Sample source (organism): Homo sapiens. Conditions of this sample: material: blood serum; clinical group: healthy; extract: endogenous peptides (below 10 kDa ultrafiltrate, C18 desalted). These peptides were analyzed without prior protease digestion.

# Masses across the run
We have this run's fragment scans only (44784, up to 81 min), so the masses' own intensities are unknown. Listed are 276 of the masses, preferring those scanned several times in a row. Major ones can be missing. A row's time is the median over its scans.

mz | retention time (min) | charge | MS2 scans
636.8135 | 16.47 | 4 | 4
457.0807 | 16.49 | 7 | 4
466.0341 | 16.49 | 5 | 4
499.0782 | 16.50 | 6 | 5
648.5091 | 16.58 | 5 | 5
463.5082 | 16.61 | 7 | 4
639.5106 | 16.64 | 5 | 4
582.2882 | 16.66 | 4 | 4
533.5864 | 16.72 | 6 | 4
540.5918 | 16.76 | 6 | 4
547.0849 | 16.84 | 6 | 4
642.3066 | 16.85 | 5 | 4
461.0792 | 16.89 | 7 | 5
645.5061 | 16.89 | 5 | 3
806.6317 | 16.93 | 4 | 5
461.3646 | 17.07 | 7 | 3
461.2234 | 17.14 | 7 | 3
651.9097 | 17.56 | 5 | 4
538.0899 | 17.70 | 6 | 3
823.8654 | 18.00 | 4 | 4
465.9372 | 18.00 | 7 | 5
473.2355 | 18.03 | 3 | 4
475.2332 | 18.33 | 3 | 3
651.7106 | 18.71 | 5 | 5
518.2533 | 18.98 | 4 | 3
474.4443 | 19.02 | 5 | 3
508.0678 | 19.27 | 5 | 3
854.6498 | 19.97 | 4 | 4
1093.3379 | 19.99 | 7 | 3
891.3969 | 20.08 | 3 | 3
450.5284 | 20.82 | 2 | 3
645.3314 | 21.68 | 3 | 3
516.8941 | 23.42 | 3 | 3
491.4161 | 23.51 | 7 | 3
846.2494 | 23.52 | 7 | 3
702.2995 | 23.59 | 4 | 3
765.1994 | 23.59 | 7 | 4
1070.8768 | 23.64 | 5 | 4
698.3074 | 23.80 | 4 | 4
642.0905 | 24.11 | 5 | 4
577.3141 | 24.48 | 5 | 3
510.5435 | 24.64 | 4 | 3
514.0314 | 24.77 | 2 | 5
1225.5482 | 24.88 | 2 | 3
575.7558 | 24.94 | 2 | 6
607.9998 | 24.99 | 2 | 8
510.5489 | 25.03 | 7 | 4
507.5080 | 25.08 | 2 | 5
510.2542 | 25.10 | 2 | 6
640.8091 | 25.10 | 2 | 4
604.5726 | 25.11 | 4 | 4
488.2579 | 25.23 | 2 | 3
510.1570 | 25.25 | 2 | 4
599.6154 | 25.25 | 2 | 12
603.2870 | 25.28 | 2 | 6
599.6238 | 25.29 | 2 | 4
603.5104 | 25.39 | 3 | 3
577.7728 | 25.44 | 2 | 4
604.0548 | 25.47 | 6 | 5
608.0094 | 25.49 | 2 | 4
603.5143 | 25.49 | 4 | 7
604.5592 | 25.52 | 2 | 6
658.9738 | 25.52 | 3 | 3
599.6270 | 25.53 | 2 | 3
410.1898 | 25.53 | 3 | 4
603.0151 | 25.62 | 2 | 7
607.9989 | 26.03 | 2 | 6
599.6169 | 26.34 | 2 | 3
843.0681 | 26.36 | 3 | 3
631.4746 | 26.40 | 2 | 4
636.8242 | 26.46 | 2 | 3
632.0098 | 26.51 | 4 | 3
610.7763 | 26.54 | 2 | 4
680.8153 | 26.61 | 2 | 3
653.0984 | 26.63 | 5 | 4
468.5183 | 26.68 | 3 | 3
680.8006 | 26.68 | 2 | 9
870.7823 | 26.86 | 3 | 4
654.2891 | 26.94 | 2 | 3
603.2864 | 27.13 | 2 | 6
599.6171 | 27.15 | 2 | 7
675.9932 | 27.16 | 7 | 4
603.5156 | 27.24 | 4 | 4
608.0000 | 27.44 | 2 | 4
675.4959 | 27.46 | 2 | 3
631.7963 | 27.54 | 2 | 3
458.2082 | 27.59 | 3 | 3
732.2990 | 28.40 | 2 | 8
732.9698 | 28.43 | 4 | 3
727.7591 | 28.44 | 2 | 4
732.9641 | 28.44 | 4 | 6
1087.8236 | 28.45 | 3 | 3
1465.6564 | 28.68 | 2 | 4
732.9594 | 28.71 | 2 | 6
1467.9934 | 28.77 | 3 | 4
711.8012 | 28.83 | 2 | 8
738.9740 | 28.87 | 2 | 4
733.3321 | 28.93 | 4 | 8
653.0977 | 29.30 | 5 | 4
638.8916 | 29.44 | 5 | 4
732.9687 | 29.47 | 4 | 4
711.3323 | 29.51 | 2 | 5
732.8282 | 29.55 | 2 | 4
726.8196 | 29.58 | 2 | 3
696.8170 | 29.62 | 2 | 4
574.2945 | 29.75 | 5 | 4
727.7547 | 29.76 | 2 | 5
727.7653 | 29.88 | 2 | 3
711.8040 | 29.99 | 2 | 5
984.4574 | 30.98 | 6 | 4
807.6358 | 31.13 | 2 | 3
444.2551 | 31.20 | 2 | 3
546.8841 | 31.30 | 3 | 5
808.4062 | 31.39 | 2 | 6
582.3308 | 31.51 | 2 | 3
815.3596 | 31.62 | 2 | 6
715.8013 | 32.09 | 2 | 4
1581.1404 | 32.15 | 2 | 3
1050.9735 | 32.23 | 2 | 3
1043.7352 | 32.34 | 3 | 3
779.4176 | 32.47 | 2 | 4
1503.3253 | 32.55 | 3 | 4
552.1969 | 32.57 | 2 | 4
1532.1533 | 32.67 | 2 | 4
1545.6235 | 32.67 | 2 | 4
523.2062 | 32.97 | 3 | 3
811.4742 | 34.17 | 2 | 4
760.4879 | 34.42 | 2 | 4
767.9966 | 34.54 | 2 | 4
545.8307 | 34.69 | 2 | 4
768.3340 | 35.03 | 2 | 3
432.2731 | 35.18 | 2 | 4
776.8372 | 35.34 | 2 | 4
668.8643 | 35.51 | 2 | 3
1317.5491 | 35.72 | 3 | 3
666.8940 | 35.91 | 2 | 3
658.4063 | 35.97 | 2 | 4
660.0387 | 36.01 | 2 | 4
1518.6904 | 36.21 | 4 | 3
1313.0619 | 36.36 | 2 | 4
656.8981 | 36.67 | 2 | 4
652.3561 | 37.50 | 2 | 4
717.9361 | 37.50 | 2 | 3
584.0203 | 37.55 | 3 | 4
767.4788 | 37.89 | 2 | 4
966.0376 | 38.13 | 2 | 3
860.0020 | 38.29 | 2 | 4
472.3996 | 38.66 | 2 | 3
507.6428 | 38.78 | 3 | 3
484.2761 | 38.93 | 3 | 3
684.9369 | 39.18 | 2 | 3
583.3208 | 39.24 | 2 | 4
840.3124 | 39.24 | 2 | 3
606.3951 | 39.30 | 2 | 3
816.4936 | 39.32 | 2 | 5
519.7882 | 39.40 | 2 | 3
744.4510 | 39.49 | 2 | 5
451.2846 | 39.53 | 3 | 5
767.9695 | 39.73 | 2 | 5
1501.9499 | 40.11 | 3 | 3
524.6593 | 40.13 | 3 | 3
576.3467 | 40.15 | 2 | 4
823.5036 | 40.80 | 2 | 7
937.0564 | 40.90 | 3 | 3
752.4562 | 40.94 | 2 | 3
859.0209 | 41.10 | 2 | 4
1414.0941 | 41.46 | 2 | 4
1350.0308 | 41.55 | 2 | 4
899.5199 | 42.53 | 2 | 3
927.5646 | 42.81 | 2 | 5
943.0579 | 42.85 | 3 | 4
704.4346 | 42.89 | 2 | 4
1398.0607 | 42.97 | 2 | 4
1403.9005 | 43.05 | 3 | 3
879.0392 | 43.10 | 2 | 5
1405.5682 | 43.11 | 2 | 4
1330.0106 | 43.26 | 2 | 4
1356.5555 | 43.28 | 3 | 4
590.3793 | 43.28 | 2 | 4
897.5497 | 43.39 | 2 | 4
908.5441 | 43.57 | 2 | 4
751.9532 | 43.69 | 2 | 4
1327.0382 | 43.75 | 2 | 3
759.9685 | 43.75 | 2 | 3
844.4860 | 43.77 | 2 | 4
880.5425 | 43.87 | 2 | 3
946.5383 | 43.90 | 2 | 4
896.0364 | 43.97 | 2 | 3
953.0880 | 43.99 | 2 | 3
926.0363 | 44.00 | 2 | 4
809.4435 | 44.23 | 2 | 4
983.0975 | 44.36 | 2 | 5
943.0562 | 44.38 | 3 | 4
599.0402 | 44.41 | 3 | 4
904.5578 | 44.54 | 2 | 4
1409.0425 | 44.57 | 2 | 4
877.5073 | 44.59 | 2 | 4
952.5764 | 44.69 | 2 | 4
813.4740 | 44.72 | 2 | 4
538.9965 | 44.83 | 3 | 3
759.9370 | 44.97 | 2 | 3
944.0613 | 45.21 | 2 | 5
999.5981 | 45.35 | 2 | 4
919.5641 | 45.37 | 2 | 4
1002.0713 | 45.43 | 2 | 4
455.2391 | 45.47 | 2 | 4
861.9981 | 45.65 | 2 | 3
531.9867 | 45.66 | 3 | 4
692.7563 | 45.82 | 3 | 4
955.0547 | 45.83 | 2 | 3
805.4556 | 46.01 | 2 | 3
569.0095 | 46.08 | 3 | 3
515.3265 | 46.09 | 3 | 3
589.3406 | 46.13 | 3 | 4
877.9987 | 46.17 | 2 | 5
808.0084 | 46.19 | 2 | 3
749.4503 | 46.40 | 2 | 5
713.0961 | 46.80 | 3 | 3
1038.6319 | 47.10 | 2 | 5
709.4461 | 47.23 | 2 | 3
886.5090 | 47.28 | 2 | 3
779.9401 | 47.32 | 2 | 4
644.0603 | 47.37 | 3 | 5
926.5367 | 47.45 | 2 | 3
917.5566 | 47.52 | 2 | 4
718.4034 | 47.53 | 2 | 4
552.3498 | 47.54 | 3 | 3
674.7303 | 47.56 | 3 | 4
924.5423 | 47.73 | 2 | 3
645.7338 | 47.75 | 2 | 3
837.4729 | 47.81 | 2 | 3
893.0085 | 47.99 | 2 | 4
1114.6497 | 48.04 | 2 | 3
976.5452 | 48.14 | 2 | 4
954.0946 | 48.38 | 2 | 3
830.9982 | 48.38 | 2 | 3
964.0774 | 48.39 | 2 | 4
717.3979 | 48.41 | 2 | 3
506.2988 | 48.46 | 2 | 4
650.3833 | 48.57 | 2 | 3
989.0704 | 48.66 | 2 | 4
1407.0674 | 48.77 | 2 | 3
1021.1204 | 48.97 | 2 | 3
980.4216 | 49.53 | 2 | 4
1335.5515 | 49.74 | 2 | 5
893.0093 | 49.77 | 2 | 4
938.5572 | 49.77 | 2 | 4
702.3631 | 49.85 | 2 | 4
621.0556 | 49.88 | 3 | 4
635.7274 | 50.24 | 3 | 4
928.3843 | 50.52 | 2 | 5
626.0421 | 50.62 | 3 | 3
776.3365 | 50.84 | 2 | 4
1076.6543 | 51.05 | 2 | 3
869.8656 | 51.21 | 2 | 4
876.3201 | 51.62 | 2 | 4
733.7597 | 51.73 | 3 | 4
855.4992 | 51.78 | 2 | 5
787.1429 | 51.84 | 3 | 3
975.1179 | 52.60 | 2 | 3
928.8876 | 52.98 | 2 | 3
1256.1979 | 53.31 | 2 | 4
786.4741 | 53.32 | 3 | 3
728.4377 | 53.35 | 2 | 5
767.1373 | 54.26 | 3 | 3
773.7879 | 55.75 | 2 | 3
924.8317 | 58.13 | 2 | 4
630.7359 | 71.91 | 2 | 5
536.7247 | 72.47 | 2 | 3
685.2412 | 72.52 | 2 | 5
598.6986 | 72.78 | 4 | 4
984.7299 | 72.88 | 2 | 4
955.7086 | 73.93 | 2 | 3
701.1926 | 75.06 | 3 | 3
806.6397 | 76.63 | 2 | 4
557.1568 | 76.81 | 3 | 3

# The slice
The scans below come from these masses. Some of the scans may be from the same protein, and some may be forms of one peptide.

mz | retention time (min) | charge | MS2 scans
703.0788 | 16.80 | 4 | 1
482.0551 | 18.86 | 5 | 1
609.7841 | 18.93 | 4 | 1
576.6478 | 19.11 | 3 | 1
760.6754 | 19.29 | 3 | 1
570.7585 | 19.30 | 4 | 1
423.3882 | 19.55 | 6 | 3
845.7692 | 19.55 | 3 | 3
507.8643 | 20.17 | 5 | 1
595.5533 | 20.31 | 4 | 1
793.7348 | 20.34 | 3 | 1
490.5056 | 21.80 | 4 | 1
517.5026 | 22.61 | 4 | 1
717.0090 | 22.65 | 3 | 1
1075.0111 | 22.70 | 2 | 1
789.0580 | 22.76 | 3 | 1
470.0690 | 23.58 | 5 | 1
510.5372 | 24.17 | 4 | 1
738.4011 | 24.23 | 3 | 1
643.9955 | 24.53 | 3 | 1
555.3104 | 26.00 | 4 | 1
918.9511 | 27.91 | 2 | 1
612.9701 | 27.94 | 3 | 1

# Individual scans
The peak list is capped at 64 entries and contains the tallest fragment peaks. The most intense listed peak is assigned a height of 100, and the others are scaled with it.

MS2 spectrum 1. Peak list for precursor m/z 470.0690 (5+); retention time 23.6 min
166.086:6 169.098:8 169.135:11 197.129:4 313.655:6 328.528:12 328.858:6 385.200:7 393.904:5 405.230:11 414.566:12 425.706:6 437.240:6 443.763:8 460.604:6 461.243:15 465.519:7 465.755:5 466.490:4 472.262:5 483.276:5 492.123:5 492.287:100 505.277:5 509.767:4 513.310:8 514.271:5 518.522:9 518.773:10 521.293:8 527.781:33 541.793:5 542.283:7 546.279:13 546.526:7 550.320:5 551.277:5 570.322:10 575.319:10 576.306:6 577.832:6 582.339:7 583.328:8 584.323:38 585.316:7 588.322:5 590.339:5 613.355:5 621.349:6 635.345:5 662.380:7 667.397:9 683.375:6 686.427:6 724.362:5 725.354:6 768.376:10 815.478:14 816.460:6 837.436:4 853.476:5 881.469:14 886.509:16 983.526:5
Candidate: SAKPTKPAASDLPVPAEGVRNIK
Confidence in the match: 0.90
Labelled peaks: 169.098 internal PA, 169.135 internal PV-CO, 197.129 internal PV, 328.528 y9+++, 393.904 y11+++, 443.763 y8++, 483.276 y9-H2O++, 492.287 y9++, 513.310 y4-NH3, 518.773 b11-H2O++, 527.781 b11++, 575.319 b12-H2O++, 584.323 b12++, 590.339 y11++, 613.355 b6, 621.349 y18+++, 686.427 y6, 815.478 y7, 886.509 y8

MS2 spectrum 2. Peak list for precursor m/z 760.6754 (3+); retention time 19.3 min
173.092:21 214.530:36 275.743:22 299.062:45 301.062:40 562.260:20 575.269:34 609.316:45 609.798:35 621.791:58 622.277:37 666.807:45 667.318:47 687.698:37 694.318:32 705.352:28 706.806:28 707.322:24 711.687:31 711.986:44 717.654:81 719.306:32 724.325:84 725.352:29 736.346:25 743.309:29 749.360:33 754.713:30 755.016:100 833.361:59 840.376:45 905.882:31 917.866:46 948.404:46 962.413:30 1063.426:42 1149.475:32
Candidate: AERIAYQRNDDDEEEAARE
Confidence in the match: 0.90
Labelled peaks: 173.092 a2, 575.269 y5, 609.316 b10++, 666.807 b11++, 724.325 b12++, 833.361 y7, 905.882 y15++, 948.404 y8, 962.413 y16++, 1063.426 y9

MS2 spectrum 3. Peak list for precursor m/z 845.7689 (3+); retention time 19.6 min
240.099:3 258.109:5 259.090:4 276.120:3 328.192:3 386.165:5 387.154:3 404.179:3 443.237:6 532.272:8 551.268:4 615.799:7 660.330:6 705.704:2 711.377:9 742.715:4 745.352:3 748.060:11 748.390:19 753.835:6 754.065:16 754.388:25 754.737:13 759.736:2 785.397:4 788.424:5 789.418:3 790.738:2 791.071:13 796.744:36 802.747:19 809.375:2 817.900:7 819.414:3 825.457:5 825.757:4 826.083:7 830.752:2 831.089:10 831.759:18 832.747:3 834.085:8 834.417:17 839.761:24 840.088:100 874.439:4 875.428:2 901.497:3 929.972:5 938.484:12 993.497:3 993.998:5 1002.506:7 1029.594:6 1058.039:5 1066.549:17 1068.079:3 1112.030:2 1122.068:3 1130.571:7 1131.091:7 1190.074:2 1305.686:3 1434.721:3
Candidate: RRRGETESEEFEKLKQKQQE
Confidence in the match: 0.99
Labelled peaks: 258.109 y2-H2O, 259.090 y2-NH3, 276.120 y2, 328.192 b5++, 386.165 y3-H2O, 387.154 y3-NH3, 404.179 y3, 443.237 b7++, 532.272 y4, 551.268 b9++, 615.799 b10++, 660.330 y5, 788.424 y6, 809.375 b13-NH3++, 817.900 b13++, 839.761 prec-H2O+++, 840.088 prec-NH3+++, 874.439 b14++, 901.497 y7, 929.972 b15-NH3++, 938.484 b15++, 993.497 b16-H2O++, 993.998 b16-NH3++, 1002.506 b16++, 1029.594 y8, 1058.039 b17-NH3++, 1066.549 b17++, 1112.030 y18++, 1122.068 b18-NH3++, 1130.571 b18++

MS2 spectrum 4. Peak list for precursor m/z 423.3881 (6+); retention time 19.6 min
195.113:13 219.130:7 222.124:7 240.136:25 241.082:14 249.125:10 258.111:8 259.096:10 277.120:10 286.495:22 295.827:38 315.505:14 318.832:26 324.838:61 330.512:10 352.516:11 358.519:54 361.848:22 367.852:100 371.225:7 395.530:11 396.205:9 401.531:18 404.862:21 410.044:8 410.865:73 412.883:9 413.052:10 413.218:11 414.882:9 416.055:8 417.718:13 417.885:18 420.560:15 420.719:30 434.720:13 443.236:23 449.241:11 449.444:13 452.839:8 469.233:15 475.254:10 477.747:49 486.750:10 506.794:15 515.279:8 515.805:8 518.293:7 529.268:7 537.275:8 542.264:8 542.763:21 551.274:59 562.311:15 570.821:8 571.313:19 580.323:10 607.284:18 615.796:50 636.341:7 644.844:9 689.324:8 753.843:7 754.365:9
Same neutral mass as scan 3, in a different charge state and at about the same time. The peaks in common include that scan's b7++, b9++ and b10++.
Candidate: RRRGETESEEFEKLKQKQQE
Confidence in the match: 0.90
Labelled peaks: 219.130 b5+++, 249.125 internal EF-CO, 258.111 y2-H2O, 259.096 y2-NH3, 277.120 internal EF, 295.827 b7+++, 324.838 b8+++, 367.852 b9+++, 410.865 b10+++, 434.720 b7-NH3++, 443.236 b7++, 477.747 b8-H2O++, 486.750 b8++, 506.794 y8-NH3++, 542.264 b9-H2O++, 542.763 b9-NH3++, 551.274 b9++, 570.821 y9-H2O++, 571.313 y9-NH3++, 607.284 b10-NH3++, 615.796 b10++, 644.844 y10-NH3++, 689.324 b11++, 753.843 b12++

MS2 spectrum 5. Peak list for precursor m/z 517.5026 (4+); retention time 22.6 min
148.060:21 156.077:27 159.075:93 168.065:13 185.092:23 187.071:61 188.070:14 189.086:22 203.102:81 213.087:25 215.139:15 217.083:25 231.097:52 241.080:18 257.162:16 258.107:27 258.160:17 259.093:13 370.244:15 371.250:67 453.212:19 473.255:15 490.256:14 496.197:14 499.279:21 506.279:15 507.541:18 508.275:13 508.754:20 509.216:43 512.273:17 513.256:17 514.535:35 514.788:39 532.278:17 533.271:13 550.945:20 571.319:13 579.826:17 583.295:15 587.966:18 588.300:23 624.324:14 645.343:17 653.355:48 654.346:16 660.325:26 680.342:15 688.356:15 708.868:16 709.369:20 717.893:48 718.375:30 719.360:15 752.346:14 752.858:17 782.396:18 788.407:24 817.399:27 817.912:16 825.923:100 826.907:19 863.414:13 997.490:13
Candidate: GETESEEFEKLKQKQQE
Confidence in the match: 0.99
Labelled peaks: 148.060 y1, 159.075 a2, 187.071 b2, 258.107 y2-H2O, 259.093 y2-NH3, 370.244 internal LKQ, 513.256 prec-NH3++++, 532.278 y4, 550.945 y13+++, 571.319 y9-NH3++, 579.826 y9++, 653.355 y10++, 660.325 y5, 708.868 y11-H2O++, 709.369 y11-NH3++, 717.893 y11++, 782.396 y12++, 817.399 y13-NH3++, 825.923 y13++

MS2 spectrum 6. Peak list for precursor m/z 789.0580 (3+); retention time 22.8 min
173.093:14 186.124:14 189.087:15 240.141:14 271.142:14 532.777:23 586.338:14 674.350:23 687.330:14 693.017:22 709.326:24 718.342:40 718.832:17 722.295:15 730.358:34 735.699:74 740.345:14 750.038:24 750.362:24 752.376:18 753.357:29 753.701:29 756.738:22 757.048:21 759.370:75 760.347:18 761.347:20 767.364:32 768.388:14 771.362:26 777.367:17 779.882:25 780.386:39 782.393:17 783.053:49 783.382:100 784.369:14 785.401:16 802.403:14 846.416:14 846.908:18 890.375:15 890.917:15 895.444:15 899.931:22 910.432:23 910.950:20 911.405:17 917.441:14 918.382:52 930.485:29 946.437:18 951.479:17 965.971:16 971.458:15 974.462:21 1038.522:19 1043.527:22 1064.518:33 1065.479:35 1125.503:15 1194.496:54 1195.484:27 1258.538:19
Candidate: RGETESEEFEKLKQKQQEAA
Confidence in the match: 0.90
Labelled peaks: 586.338 y10++, 674.350 y6, 709.326 b12-H2O++, 718.342 b12++, 782.393 b13++, 783.053 prec-H2O+++, 783.382 prec-NH3+++, 802.403 y7, 846.416 b14++, 918.382 b8, 965.971 b16-NH3++, 1038.522 b17++, 1194.496 b10

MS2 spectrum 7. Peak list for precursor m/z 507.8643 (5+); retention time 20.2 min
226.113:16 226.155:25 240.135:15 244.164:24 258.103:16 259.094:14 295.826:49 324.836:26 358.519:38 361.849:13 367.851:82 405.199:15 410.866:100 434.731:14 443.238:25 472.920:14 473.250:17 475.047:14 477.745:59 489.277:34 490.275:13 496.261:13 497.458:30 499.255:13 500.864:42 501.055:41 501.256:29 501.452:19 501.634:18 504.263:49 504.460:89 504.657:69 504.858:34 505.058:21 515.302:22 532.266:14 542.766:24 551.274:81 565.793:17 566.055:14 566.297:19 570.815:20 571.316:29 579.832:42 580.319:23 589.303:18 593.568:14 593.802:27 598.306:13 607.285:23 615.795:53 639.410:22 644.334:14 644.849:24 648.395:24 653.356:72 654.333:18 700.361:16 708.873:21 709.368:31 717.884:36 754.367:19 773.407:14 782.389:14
Same neutral mass as scan 4, at another charge. The peaks in common include that scan's b7++, b7+++, b8+++, b9++, b9+++, b10++ and b10+++.
Candidate: RRRGETESEEFEKLKQKQQE
Confidence in the match: 0.90
Labelled peaks: 226.155 b3-H2O++, 258.103 y2-H2O, 259.094 y2-NH3, 295.826 b7+++, 324.836 b8+++, 367.851 b9+++, 410.866 b10+++, 434.731 b7-NH3++, 443.238 b7++, 477.745 b8-H2O++, 504.263 prec-H2O^5, 504.460 prec-NH3^5, 504.657 prec-NH3^5 M+1, 504.858 prec-NH3^5 M+2, 505.058 prec-NH3^5 M+3, 515.302 y8++, 532.266 y4, 542.766 b9-NH3++, 551.274 b9++, 570.815 y9-H2O++, 571.316 y9-NH3++, 579.832 y9++, 607.285 b10-NH3++, 615.795 b10++, 644.849 y10-NH3++, 653.356 y10++, 708.873 y11-H2O++, 709.368 y11-NH3++, 717.884 y11++, 773.407 y12-H2O++, 782.389 y12++

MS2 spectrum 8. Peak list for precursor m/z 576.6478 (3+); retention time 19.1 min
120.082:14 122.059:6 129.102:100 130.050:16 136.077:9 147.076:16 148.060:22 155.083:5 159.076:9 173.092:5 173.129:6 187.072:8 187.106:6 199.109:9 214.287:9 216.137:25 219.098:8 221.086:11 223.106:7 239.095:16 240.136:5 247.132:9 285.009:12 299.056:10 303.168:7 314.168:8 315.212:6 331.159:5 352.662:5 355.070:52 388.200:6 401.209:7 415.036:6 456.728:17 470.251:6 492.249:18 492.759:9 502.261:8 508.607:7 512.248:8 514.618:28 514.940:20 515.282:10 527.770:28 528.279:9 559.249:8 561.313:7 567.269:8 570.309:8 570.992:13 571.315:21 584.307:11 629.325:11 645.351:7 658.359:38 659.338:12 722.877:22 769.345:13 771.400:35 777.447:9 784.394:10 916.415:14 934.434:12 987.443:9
Candidate: SSGVKSTHQAAIVSKID
Confidence in the match: 0.99
Labelled peaks: 147.076 a2, 247.132 y2, 303.168 a4, 331.159 b4, 456.728 b9++, 492.249 b10++, 527.770 b11++, 528.279 b6-H2O, 561.313 y5, 584.307 b12++, 629.325 b7-H2O, 777.447 y15++, 784.394 b8

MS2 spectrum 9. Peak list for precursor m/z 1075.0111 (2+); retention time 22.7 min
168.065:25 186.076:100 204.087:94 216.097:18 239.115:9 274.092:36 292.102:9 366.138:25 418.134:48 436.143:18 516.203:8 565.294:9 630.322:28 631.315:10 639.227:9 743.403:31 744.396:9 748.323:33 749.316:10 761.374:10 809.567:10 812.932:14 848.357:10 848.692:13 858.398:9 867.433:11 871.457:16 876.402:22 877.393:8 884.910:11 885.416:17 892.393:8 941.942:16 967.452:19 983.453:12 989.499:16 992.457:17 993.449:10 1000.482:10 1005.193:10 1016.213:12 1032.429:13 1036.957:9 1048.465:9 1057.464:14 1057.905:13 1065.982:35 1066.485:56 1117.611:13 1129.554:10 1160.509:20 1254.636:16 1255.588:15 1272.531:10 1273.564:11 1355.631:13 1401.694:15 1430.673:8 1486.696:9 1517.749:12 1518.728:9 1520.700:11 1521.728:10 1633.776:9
Candidate: SQNGEFMTHKLKHTENTF
Confidence in the match: 0.99
Labelled peaks: 216.097 b2, 516.203 b5, 748.323 y6, 761.374 b13-NH3++, 858.398 y7-H2O, 876.402 b15-NH3++, 884.910 b15++, 885.416 b15++ M+1, 941.942 b16++, 967.452 y16++, 983.453 b17-H2O++, 989.499 y8, 992.457 b17++, 1032.429 b9, 1066.485 prec-NH3++, 1117.611 y9, 1160.509 b10, 1254.636 y10, 1255.588 b11-H2O, 1401.694 b12, 1521.728 b13-NH3

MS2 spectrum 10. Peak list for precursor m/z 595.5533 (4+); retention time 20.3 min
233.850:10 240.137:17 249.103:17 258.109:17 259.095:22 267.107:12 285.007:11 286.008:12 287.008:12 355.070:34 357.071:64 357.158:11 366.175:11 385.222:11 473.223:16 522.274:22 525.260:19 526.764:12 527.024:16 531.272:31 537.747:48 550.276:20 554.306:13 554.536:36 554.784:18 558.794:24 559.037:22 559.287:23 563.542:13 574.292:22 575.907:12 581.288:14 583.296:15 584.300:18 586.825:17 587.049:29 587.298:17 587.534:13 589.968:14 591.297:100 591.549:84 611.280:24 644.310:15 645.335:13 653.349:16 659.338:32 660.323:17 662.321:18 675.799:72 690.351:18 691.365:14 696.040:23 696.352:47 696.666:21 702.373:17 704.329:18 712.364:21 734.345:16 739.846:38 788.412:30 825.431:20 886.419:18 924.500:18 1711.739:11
Relative to scan 3, this peptide measures about 156.10 Da lighter. Shared peaks include scan 3's y5 and y6. Shifted by that mass, divided by the ion's charge: that scan's b9++ to 473.223 (b8++ here), b10++ to 537.747 (b9++ here), b13++ to 739.846 (b12++ here).
Candidate: RRGETESEEFEKLKQKQQE
Confidence in the match: 0.90
Labelled peaks: 258.109 y2-H2O, 259.095 y2-NH3, 385.222 internal QKQ, 473.223 b8++, 531.272 b13+++, 537.747 b9++, 583.296 b5-NH3, 591.297 prec-NH3++++, 591.549 prec-NH3++++ M+1, 611.280 b10++, 653.349 y10++, 659.338 b16+++, 660.323 y5, 675.799 b11++, 739.846 b12++, 788.412 y6

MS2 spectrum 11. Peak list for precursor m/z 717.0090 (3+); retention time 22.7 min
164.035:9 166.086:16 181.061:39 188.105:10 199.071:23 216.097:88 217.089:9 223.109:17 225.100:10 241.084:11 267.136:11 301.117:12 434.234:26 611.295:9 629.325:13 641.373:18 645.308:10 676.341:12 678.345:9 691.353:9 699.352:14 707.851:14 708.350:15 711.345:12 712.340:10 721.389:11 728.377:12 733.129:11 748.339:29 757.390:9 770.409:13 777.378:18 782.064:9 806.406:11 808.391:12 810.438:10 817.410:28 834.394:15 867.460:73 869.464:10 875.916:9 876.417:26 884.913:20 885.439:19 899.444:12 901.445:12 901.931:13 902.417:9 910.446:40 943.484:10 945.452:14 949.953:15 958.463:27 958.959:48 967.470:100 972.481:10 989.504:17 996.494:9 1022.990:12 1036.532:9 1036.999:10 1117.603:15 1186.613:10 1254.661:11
Same neutral mass as scan 9, at another charge and at about the same time. The peaks in common include scan 9's b2, b15++, y6, y8, y9, y10 and y16++.
Candidate: SQNGEFMTHKLKHTENTF
Confidence in the match: 0.99
Labelled peaks: 166.086 y1, 188.105 a2, 199.071 b2-NH3, 216.097 b2, 267.136 y2, 301.117 internal NGE, 645.308 y16+++, 678.345 y11++, 711.345 prec-NH3+++, 748.339 y6, 808.391 y13-H2O++, 817.410 y13++, 875.916 b15-H2O++, 876.417 y7, 884.913 b15++, 901.445 y15-H2O++, 901.931 y15-NH3++, 910.446 y15++, 958.463 y16-H2O++, 958.959 y16-NH3++, 967.470 y16++, 972.481 y8-NH3, 989.504 y8, 1022.990 y17-NH3++, 1117.603 y9, 1254.661 y10

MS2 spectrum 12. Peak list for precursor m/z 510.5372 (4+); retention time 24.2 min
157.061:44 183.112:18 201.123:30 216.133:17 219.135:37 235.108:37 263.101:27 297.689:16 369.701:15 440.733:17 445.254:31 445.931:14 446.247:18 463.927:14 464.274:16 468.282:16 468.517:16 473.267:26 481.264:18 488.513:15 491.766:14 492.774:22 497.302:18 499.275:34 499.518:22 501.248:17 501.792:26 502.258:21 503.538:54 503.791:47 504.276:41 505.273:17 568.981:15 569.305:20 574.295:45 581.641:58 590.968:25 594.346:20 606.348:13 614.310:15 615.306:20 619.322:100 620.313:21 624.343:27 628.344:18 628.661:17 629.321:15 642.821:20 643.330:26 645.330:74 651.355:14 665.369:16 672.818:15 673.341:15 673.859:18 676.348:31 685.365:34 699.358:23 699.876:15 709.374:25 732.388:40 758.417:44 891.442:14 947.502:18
Candidate: GVKSTHQAAIVSKIDSRLE
Confidence in the match: 0.90
Labelled peaks: 369.701 b7++, 440.733 b9++, 473.267 b5, 504.276 y4, 628.344 y17+++, 732.388 y6, 947.502 y8

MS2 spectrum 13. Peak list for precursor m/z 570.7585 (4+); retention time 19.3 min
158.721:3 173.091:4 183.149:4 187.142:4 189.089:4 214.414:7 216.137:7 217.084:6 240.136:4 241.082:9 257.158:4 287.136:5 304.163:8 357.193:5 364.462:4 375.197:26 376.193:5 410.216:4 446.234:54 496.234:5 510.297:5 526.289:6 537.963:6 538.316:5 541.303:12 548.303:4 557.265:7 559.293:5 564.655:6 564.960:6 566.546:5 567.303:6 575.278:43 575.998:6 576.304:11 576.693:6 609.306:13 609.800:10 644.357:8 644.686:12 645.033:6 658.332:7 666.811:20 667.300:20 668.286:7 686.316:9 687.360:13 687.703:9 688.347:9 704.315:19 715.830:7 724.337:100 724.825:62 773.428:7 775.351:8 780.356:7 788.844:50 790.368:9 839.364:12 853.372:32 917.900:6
Same neutral mass as scan 2, at another charge and at about the same time. Recurring here: that scan's b10++, b11++, b12++ and y5.
Candidate: AERIAYQRNDDDEEEAARE
Confidence in the match: 0.99
Labelled peaks: 173.091 a2, 287.136 y2-NH3, 304.163 y2, 357.193 b3, 375.197 y3, 446.234 y4, 541.303 b5, 557.265 y5-H2O, 575.278 y5, 609.306 b10++, 666.811 b11++, 686.316 y6-H2O, 687.360 b6-NH3, 704.315 y6, 715.830 b12-NH3++, 724.337 b12++, 788.844 b13++, 853.372 b14++, 917.900 b15++

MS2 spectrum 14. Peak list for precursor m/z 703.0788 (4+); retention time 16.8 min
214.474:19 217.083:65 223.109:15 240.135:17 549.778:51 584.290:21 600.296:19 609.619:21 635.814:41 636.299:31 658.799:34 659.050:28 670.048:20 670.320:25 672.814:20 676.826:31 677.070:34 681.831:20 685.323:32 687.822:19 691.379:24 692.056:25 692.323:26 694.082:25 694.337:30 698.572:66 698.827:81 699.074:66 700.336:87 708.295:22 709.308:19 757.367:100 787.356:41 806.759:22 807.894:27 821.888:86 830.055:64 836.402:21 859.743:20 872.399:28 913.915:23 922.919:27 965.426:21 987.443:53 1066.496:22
Candidate: LPSRRMQNDTAENETTEKEEKSES
Confidence in the match: 0.99
Labelled peaks: 217.083 y2-H2O, 549.778 b9++, 600.296 b10++, 635.814 b11++, 698.572 prec-H2O++++, 698.827 prec-NH3++++, 699.074 prec-NH3++++ M+1, 700.336 b12++, 708.295 y6, 757.367 b13++, 787.356 b20+++, 821.888 b14++, 830.055 b21+++, 836.402 y7, 872.399 b15++, 913.915 b16-H2O++, 922.919 b16++, 965.426 y8, 987.443 b17++, 1066.496 y9

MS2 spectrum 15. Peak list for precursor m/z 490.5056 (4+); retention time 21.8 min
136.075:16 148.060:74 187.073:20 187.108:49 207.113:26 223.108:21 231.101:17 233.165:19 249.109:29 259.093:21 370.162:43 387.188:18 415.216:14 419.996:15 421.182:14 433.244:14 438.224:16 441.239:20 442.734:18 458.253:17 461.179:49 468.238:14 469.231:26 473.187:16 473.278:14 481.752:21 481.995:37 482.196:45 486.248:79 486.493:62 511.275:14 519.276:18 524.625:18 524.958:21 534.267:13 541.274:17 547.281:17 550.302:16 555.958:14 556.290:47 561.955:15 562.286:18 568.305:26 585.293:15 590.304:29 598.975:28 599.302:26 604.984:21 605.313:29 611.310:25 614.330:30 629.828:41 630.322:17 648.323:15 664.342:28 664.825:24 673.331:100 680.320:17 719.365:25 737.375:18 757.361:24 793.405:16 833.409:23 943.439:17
Candidate: KEEVKSFMDRKKGFTE
Confidence in the match: 0.99
Labelled peaks: 148.060 y1, 231.101 y2-H2O, 249.109 y2, 370.162 b3-NH3, 387.188 b3, 433.244 y7++, 468.238 b4-H2O, 469.231 b4-NH3, 481.752 y8-H2O++, 486.248 b4, 547.281 y9-H2O++, 556.290 y9++, 629.828 y10++, 664.825 y11-NH3++, 673.331 y11++, 737.375 y12++

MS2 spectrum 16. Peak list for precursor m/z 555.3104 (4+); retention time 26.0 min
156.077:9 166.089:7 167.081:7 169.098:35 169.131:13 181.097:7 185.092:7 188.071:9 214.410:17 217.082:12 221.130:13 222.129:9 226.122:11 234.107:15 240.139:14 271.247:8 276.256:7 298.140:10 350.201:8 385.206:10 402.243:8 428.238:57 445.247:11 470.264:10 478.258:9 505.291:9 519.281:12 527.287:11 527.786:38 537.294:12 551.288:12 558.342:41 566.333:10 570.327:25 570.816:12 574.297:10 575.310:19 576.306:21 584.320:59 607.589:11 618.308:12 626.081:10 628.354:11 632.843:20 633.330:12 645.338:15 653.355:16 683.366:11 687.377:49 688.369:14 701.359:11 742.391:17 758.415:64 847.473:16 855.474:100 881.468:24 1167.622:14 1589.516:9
Compared with scan 1, this peptide measures about 128.10 Da lighter. Shared peaks include that scan's b11++ and b12++. Shifted by that mass, divided by the ion's charge: scan 1's y6 to 558.342 (y5 here), y7 to 687.377 (y6 here), y8 to 758.415 (y7 here), y9++ to 428.238 (y8++ here).
Candidate: SAKPTKPAASDLPVPAEGVRNI
Confidence in the match: 0.90
Labelled peaks: 169.098 internal PA, 298.140 internal PAE, 402.243 y3, 428.238 y8++, 470.264 b10++, 527.786 b11++, 558.342 y5, 575.310 b12-H2O++, 584.320 b12++, 632.843 b13++, 687.377 y6, 758.415 y7, 855.474 y8, 1167.622 b12

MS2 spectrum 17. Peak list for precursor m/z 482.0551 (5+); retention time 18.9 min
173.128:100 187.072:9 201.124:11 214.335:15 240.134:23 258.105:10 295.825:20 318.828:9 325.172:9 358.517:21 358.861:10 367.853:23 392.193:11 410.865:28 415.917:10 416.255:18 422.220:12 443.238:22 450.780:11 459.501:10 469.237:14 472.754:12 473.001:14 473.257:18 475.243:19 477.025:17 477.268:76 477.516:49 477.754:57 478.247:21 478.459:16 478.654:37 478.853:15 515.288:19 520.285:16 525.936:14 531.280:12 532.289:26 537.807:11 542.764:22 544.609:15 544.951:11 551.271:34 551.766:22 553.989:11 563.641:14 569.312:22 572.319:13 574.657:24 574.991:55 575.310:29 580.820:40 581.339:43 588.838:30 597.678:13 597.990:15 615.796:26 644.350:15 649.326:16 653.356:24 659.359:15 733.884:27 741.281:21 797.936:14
Against scan 3, this peptide measures about 129.05 Da lighter. The peaks in common include scan 3's b7++, b9++ and b10++. Shifted by that mass: that scan's y5 to 531.280 (y4 here).
Candidate: RRRGETESEEFEKLKQKQQ
Confidence in the match: 0.90
Labelled peaks: 258.105 y2-NH3, 295.825 b7+++, 367.853 b9+++, 410.865 b10+++, 443.238 b7++, 450.780 y7++, 477.754 b8-H2O++, 478.247 b8-NH3++, 478.459 prec-H2O^5, 478.654 prec-NH3^5, 478.853 prec-NH3^5 M+1, 531.280 y4, 542.764 b9-NH3++, 551.271 b9++, 588.838 y9++, 615.796 b10++, 644.350 y10-H2O++, 653.356 y10++

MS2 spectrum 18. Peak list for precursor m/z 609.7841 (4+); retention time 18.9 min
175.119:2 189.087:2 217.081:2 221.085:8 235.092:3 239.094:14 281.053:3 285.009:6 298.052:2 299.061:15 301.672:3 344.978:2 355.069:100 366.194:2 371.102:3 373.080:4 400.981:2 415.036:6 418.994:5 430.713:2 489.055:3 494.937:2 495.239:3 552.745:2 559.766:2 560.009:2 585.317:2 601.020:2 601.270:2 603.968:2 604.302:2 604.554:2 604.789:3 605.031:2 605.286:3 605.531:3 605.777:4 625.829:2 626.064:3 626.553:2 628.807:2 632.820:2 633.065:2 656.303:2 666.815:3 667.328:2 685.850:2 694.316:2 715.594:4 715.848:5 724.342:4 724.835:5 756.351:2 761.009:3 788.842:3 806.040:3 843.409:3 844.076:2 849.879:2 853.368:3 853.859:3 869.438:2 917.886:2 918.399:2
Against scan 13, the neutral mass is about 156.10 Da heavier. Recurring here: scan 13's b11++, b12++, b13++, b14++ and b15++.
Candidate: AERIAYQRNDDDEEEAARER
Confidence in the match: 0.90
Labelled peaks: 175.119 y1, 301.672 y5++, 366.194 y6++, 430.713 y7++, 495.239 y8++, 552.745 y9++, 559.766 y18++++, 585.317 y5-NH3, 605.286 prec-H2O++++, 605.531 prec-NH3++++, 605.777 prec-NH3++++ M+1, 666.815 b11++, 724.342 b12++, 788.842 b13++, 843.409 y7-NH3, 853.368 b14++, 917.886 b15++

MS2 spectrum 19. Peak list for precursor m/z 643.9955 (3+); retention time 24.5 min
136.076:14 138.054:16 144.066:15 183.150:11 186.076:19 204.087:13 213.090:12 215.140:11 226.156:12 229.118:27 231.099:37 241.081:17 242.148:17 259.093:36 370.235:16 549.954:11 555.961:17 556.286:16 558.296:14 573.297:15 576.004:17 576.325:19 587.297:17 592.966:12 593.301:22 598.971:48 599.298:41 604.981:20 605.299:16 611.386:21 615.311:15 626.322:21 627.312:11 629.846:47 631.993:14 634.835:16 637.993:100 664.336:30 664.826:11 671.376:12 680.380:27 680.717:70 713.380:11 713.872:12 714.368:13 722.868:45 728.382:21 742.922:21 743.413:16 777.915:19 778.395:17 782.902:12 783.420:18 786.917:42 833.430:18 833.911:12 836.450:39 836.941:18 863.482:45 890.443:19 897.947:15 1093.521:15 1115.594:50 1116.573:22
Candidate: EEVKSFMDRKKGFTEV
Confidence in the match: 0.90
Labelled peaks: 229.118 y2-H2O, 231.099 a2, 241.081 b2-H2O, 259.093 b2, 637.993 prec-H2O+++, 722.868 y12++, 777.915 y13-H2O++, 778.395 y13-NH3++, 782.902 b13-H2O++, 786.917 y13++, 833.430 b14-H2O++, 833.911 b14-NH3++, 836.450 y14++, 897.947 b15-H2O++

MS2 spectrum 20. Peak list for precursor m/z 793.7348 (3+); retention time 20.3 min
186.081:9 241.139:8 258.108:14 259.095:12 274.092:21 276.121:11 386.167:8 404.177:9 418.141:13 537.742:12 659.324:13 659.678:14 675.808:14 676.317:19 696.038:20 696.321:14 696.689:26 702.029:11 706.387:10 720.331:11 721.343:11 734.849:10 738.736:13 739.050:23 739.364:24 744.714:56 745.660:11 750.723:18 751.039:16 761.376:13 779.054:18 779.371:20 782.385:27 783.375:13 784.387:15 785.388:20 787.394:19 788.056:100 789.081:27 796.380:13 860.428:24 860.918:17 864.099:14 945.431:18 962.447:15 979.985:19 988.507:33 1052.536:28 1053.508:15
Compared with scan 3, this peptide measures about 156.10 Da lighter. Recurring here: that scan's y2 and y3. Shifted by that mass, divided by the ion's charge: scan 3's b10++ to 537.742 (b9++ here), b14++ to 796.380 (b13++ here), b15++ to 860.428 (b14++ here), b17++ to 988.507 (b16++ here), b18++ to 1052.536 (b17++ here).
Candidate: RRGETESEEFEKLKQKQQE
Confidence in the match: 0.90
Labelled peaks: 241.139 b4-H2O++, 258.108 y2-H2O, 259.095 y2-NH3, 276.121 y2, 386.167 y3-H2O, 404.177 y3, 537.742 b9++, 675.808 b11++, 782.385 y12++, 787.394 b13-H2O++, 788.056 prec-NH3+++, 796.380 b13++, 860.428 b14++, 945.431 b8, 979.985 b16-NH3++, 988.507 b16++, 1052.536 b17++

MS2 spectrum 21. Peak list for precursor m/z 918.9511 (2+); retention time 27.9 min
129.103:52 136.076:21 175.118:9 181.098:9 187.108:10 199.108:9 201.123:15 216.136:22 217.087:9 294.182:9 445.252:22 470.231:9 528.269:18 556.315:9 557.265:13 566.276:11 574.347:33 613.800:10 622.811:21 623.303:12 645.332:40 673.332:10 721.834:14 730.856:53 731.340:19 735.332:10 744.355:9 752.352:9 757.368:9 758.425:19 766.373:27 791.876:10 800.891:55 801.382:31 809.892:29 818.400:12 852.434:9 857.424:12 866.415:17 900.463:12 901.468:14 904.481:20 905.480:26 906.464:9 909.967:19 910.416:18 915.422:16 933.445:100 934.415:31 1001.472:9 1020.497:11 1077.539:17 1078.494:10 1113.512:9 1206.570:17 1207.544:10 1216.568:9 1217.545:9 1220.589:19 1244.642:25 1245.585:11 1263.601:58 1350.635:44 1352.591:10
Candidate: ERQKEFDPTITDASLS
Confidence in the match: 0.99
Labelled peaks: 201.123 y2-H2O, 528.269 internal PTITD, 557.265 b9-H2O++, 566.276 b9++, 613.800 b10-H2O++, 622.811 b10++, 673.332 b11++, 730.856 b12++, 757.368 b13-H2O++, 766.373 b13++, 800.891 b14-H2O++, 801.382 b6-NH3, 809.892 b14++, 818.400 b6, 857.424 b15-H2O++, 866.415 b15++, 915.422 b7-H2O, 933.445 b7, 1001.472 y10-H2O, 1113.512 b9-H2O, 1244.642 b10

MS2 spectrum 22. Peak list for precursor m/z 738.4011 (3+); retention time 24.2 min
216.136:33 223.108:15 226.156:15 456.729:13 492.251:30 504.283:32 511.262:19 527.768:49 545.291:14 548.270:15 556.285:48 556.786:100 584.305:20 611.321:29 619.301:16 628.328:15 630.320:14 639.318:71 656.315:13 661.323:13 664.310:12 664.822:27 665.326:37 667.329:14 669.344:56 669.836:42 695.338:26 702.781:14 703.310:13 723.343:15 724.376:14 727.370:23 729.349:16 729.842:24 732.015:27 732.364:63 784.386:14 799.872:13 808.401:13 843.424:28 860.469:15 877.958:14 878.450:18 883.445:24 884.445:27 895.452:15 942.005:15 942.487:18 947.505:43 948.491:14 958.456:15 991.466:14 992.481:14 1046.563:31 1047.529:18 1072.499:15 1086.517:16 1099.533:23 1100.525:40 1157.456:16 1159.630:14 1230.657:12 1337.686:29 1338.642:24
Compared with scan 12, the neutral mass is about 174.06 Da heavier. Recurring here: scan 12's y4 and y8. Shifted by that mass, divided by the ion's charge: that scan's b7++ to 456.729 (b9++ here), b9++ to 527.768 (b11++ here).
Candidate: SSGVKSTHQAAIVSKIDSRLE
Confidence in the match: 0.99
Labelled peaks: 456.729 b9++, 492.251 b10++, 504.283 y4, 527.768 b11++, 584.305 b12++, 619.301 y5, 630.320 b7-NH3, 784.386 b8, 860.469 y7, 877.958 y16++, 942.005 y17++, 947.505 y8, 1046.563 y9

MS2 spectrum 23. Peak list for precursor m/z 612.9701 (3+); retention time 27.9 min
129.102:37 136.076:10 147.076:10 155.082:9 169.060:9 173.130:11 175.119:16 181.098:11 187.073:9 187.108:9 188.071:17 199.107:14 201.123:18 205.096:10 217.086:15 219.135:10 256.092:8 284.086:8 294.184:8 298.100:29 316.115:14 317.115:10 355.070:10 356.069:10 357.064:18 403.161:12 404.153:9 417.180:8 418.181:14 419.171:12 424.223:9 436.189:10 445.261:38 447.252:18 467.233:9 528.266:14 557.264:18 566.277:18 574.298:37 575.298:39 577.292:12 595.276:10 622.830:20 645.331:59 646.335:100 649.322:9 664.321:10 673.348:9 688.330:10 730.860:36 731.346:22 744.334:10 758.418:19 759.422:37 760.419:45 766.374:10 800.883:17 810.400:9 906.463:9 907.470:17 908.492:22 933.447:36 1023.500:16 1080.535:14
The same neutral mass as scan 21, in a different charge state and at about the same time. Shared peaks include scan 21's b7, b9++, b11++, b12++ and b13++.
Candidate: ERQKEFDPTITDASLS
Confidence in the match: 0.90
Labelled peaks: 201.123 y2-H2O, 219.135 y2, 467.233 b7++, 557.264 b9-H2O++, 566.277 b9++, 673.348 b11++, 730.860 b12++, 766.374 b13++, 800.883 b14-H2O++, 933.447 b7

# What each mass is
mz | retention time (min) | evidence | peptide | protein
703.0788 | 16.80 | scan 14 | LPSRRMQNDTAENETTEKEEKSES | CALD1
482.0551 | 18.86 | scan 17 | RRRGETESEEFEKLKQKQQ | CALD1
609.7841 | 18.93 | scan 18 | AERIAYQRNDDDEEEAARER | CALD1
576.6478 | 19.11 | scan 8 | SSGVKSTHQAAIVSKID | CALD1
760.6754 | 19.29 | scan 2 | AERIAYQRNDDDEEEAARE | CALD1
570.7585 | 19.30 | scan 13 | AERIAYQRNDDDEEEAARE | CALD1
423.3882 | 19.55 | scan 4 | RRRGETESEEFEKLKQKQQE | CALD1
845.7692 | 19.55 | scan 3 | RRRGETESEEFEKLKQKQQE | CALD1
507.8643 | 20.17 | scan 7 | RRRGETESEEFEKLKQKQQE | CALD1
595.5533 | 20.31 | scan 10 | RRGETESEEFEKLKQKQQE | CALD1
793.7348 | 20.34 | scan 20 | RRGETESEEFEKLKQKQQE | CALD1
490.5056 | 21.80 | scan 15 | KEEVKSFMDRKKGFTE | CALD1
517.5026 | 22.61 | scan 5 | GETESEEFEKLKQKQQE | CALD1
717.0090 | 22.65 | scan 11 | SQNGEFMTHKLKHTENTF | CALD1
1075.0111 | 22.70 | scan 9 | SQNGEFMTHKLKHTENTF | CALD1
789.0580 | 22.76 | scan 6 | RGETESEEFEKLKQKQQEAA | CALD1
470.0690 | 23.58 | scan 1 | SAKPTKPAASDLPVPAEGVRNIK | CALD1
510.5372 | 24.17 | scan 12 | GVKSTHQAAIVSKIDSRLE | CALD1
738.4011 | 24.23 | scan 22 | SSGVKSTHQAAIVSKIDSRLE | CALD1
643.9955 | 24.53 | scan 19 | EEVKSFMDRKKGFTEV | CALD1
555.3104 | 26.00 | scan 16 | SAKPTKPAASDLPVPAEGVRNI | CALD1
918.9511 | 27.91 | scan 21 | ERQKEFDPTITDASLS | CALD1
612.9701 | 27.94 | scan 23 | ERQKEFDPTITDASLS | CALD1

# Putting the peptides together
- Scans 1, 2, 3, 4, 5, 6, 7, 8, 9, 10, 11, 12, 13, 14, 15, 16, 17, 18, 19, 20, 21, 22 and 23: 17 peptides of Caldesmon (CALD1, Q05682). These scans cover residues 22-41, 116-155, 475-491, 493-510, 541-562, 660-680 and 691-713 of its 793 residues.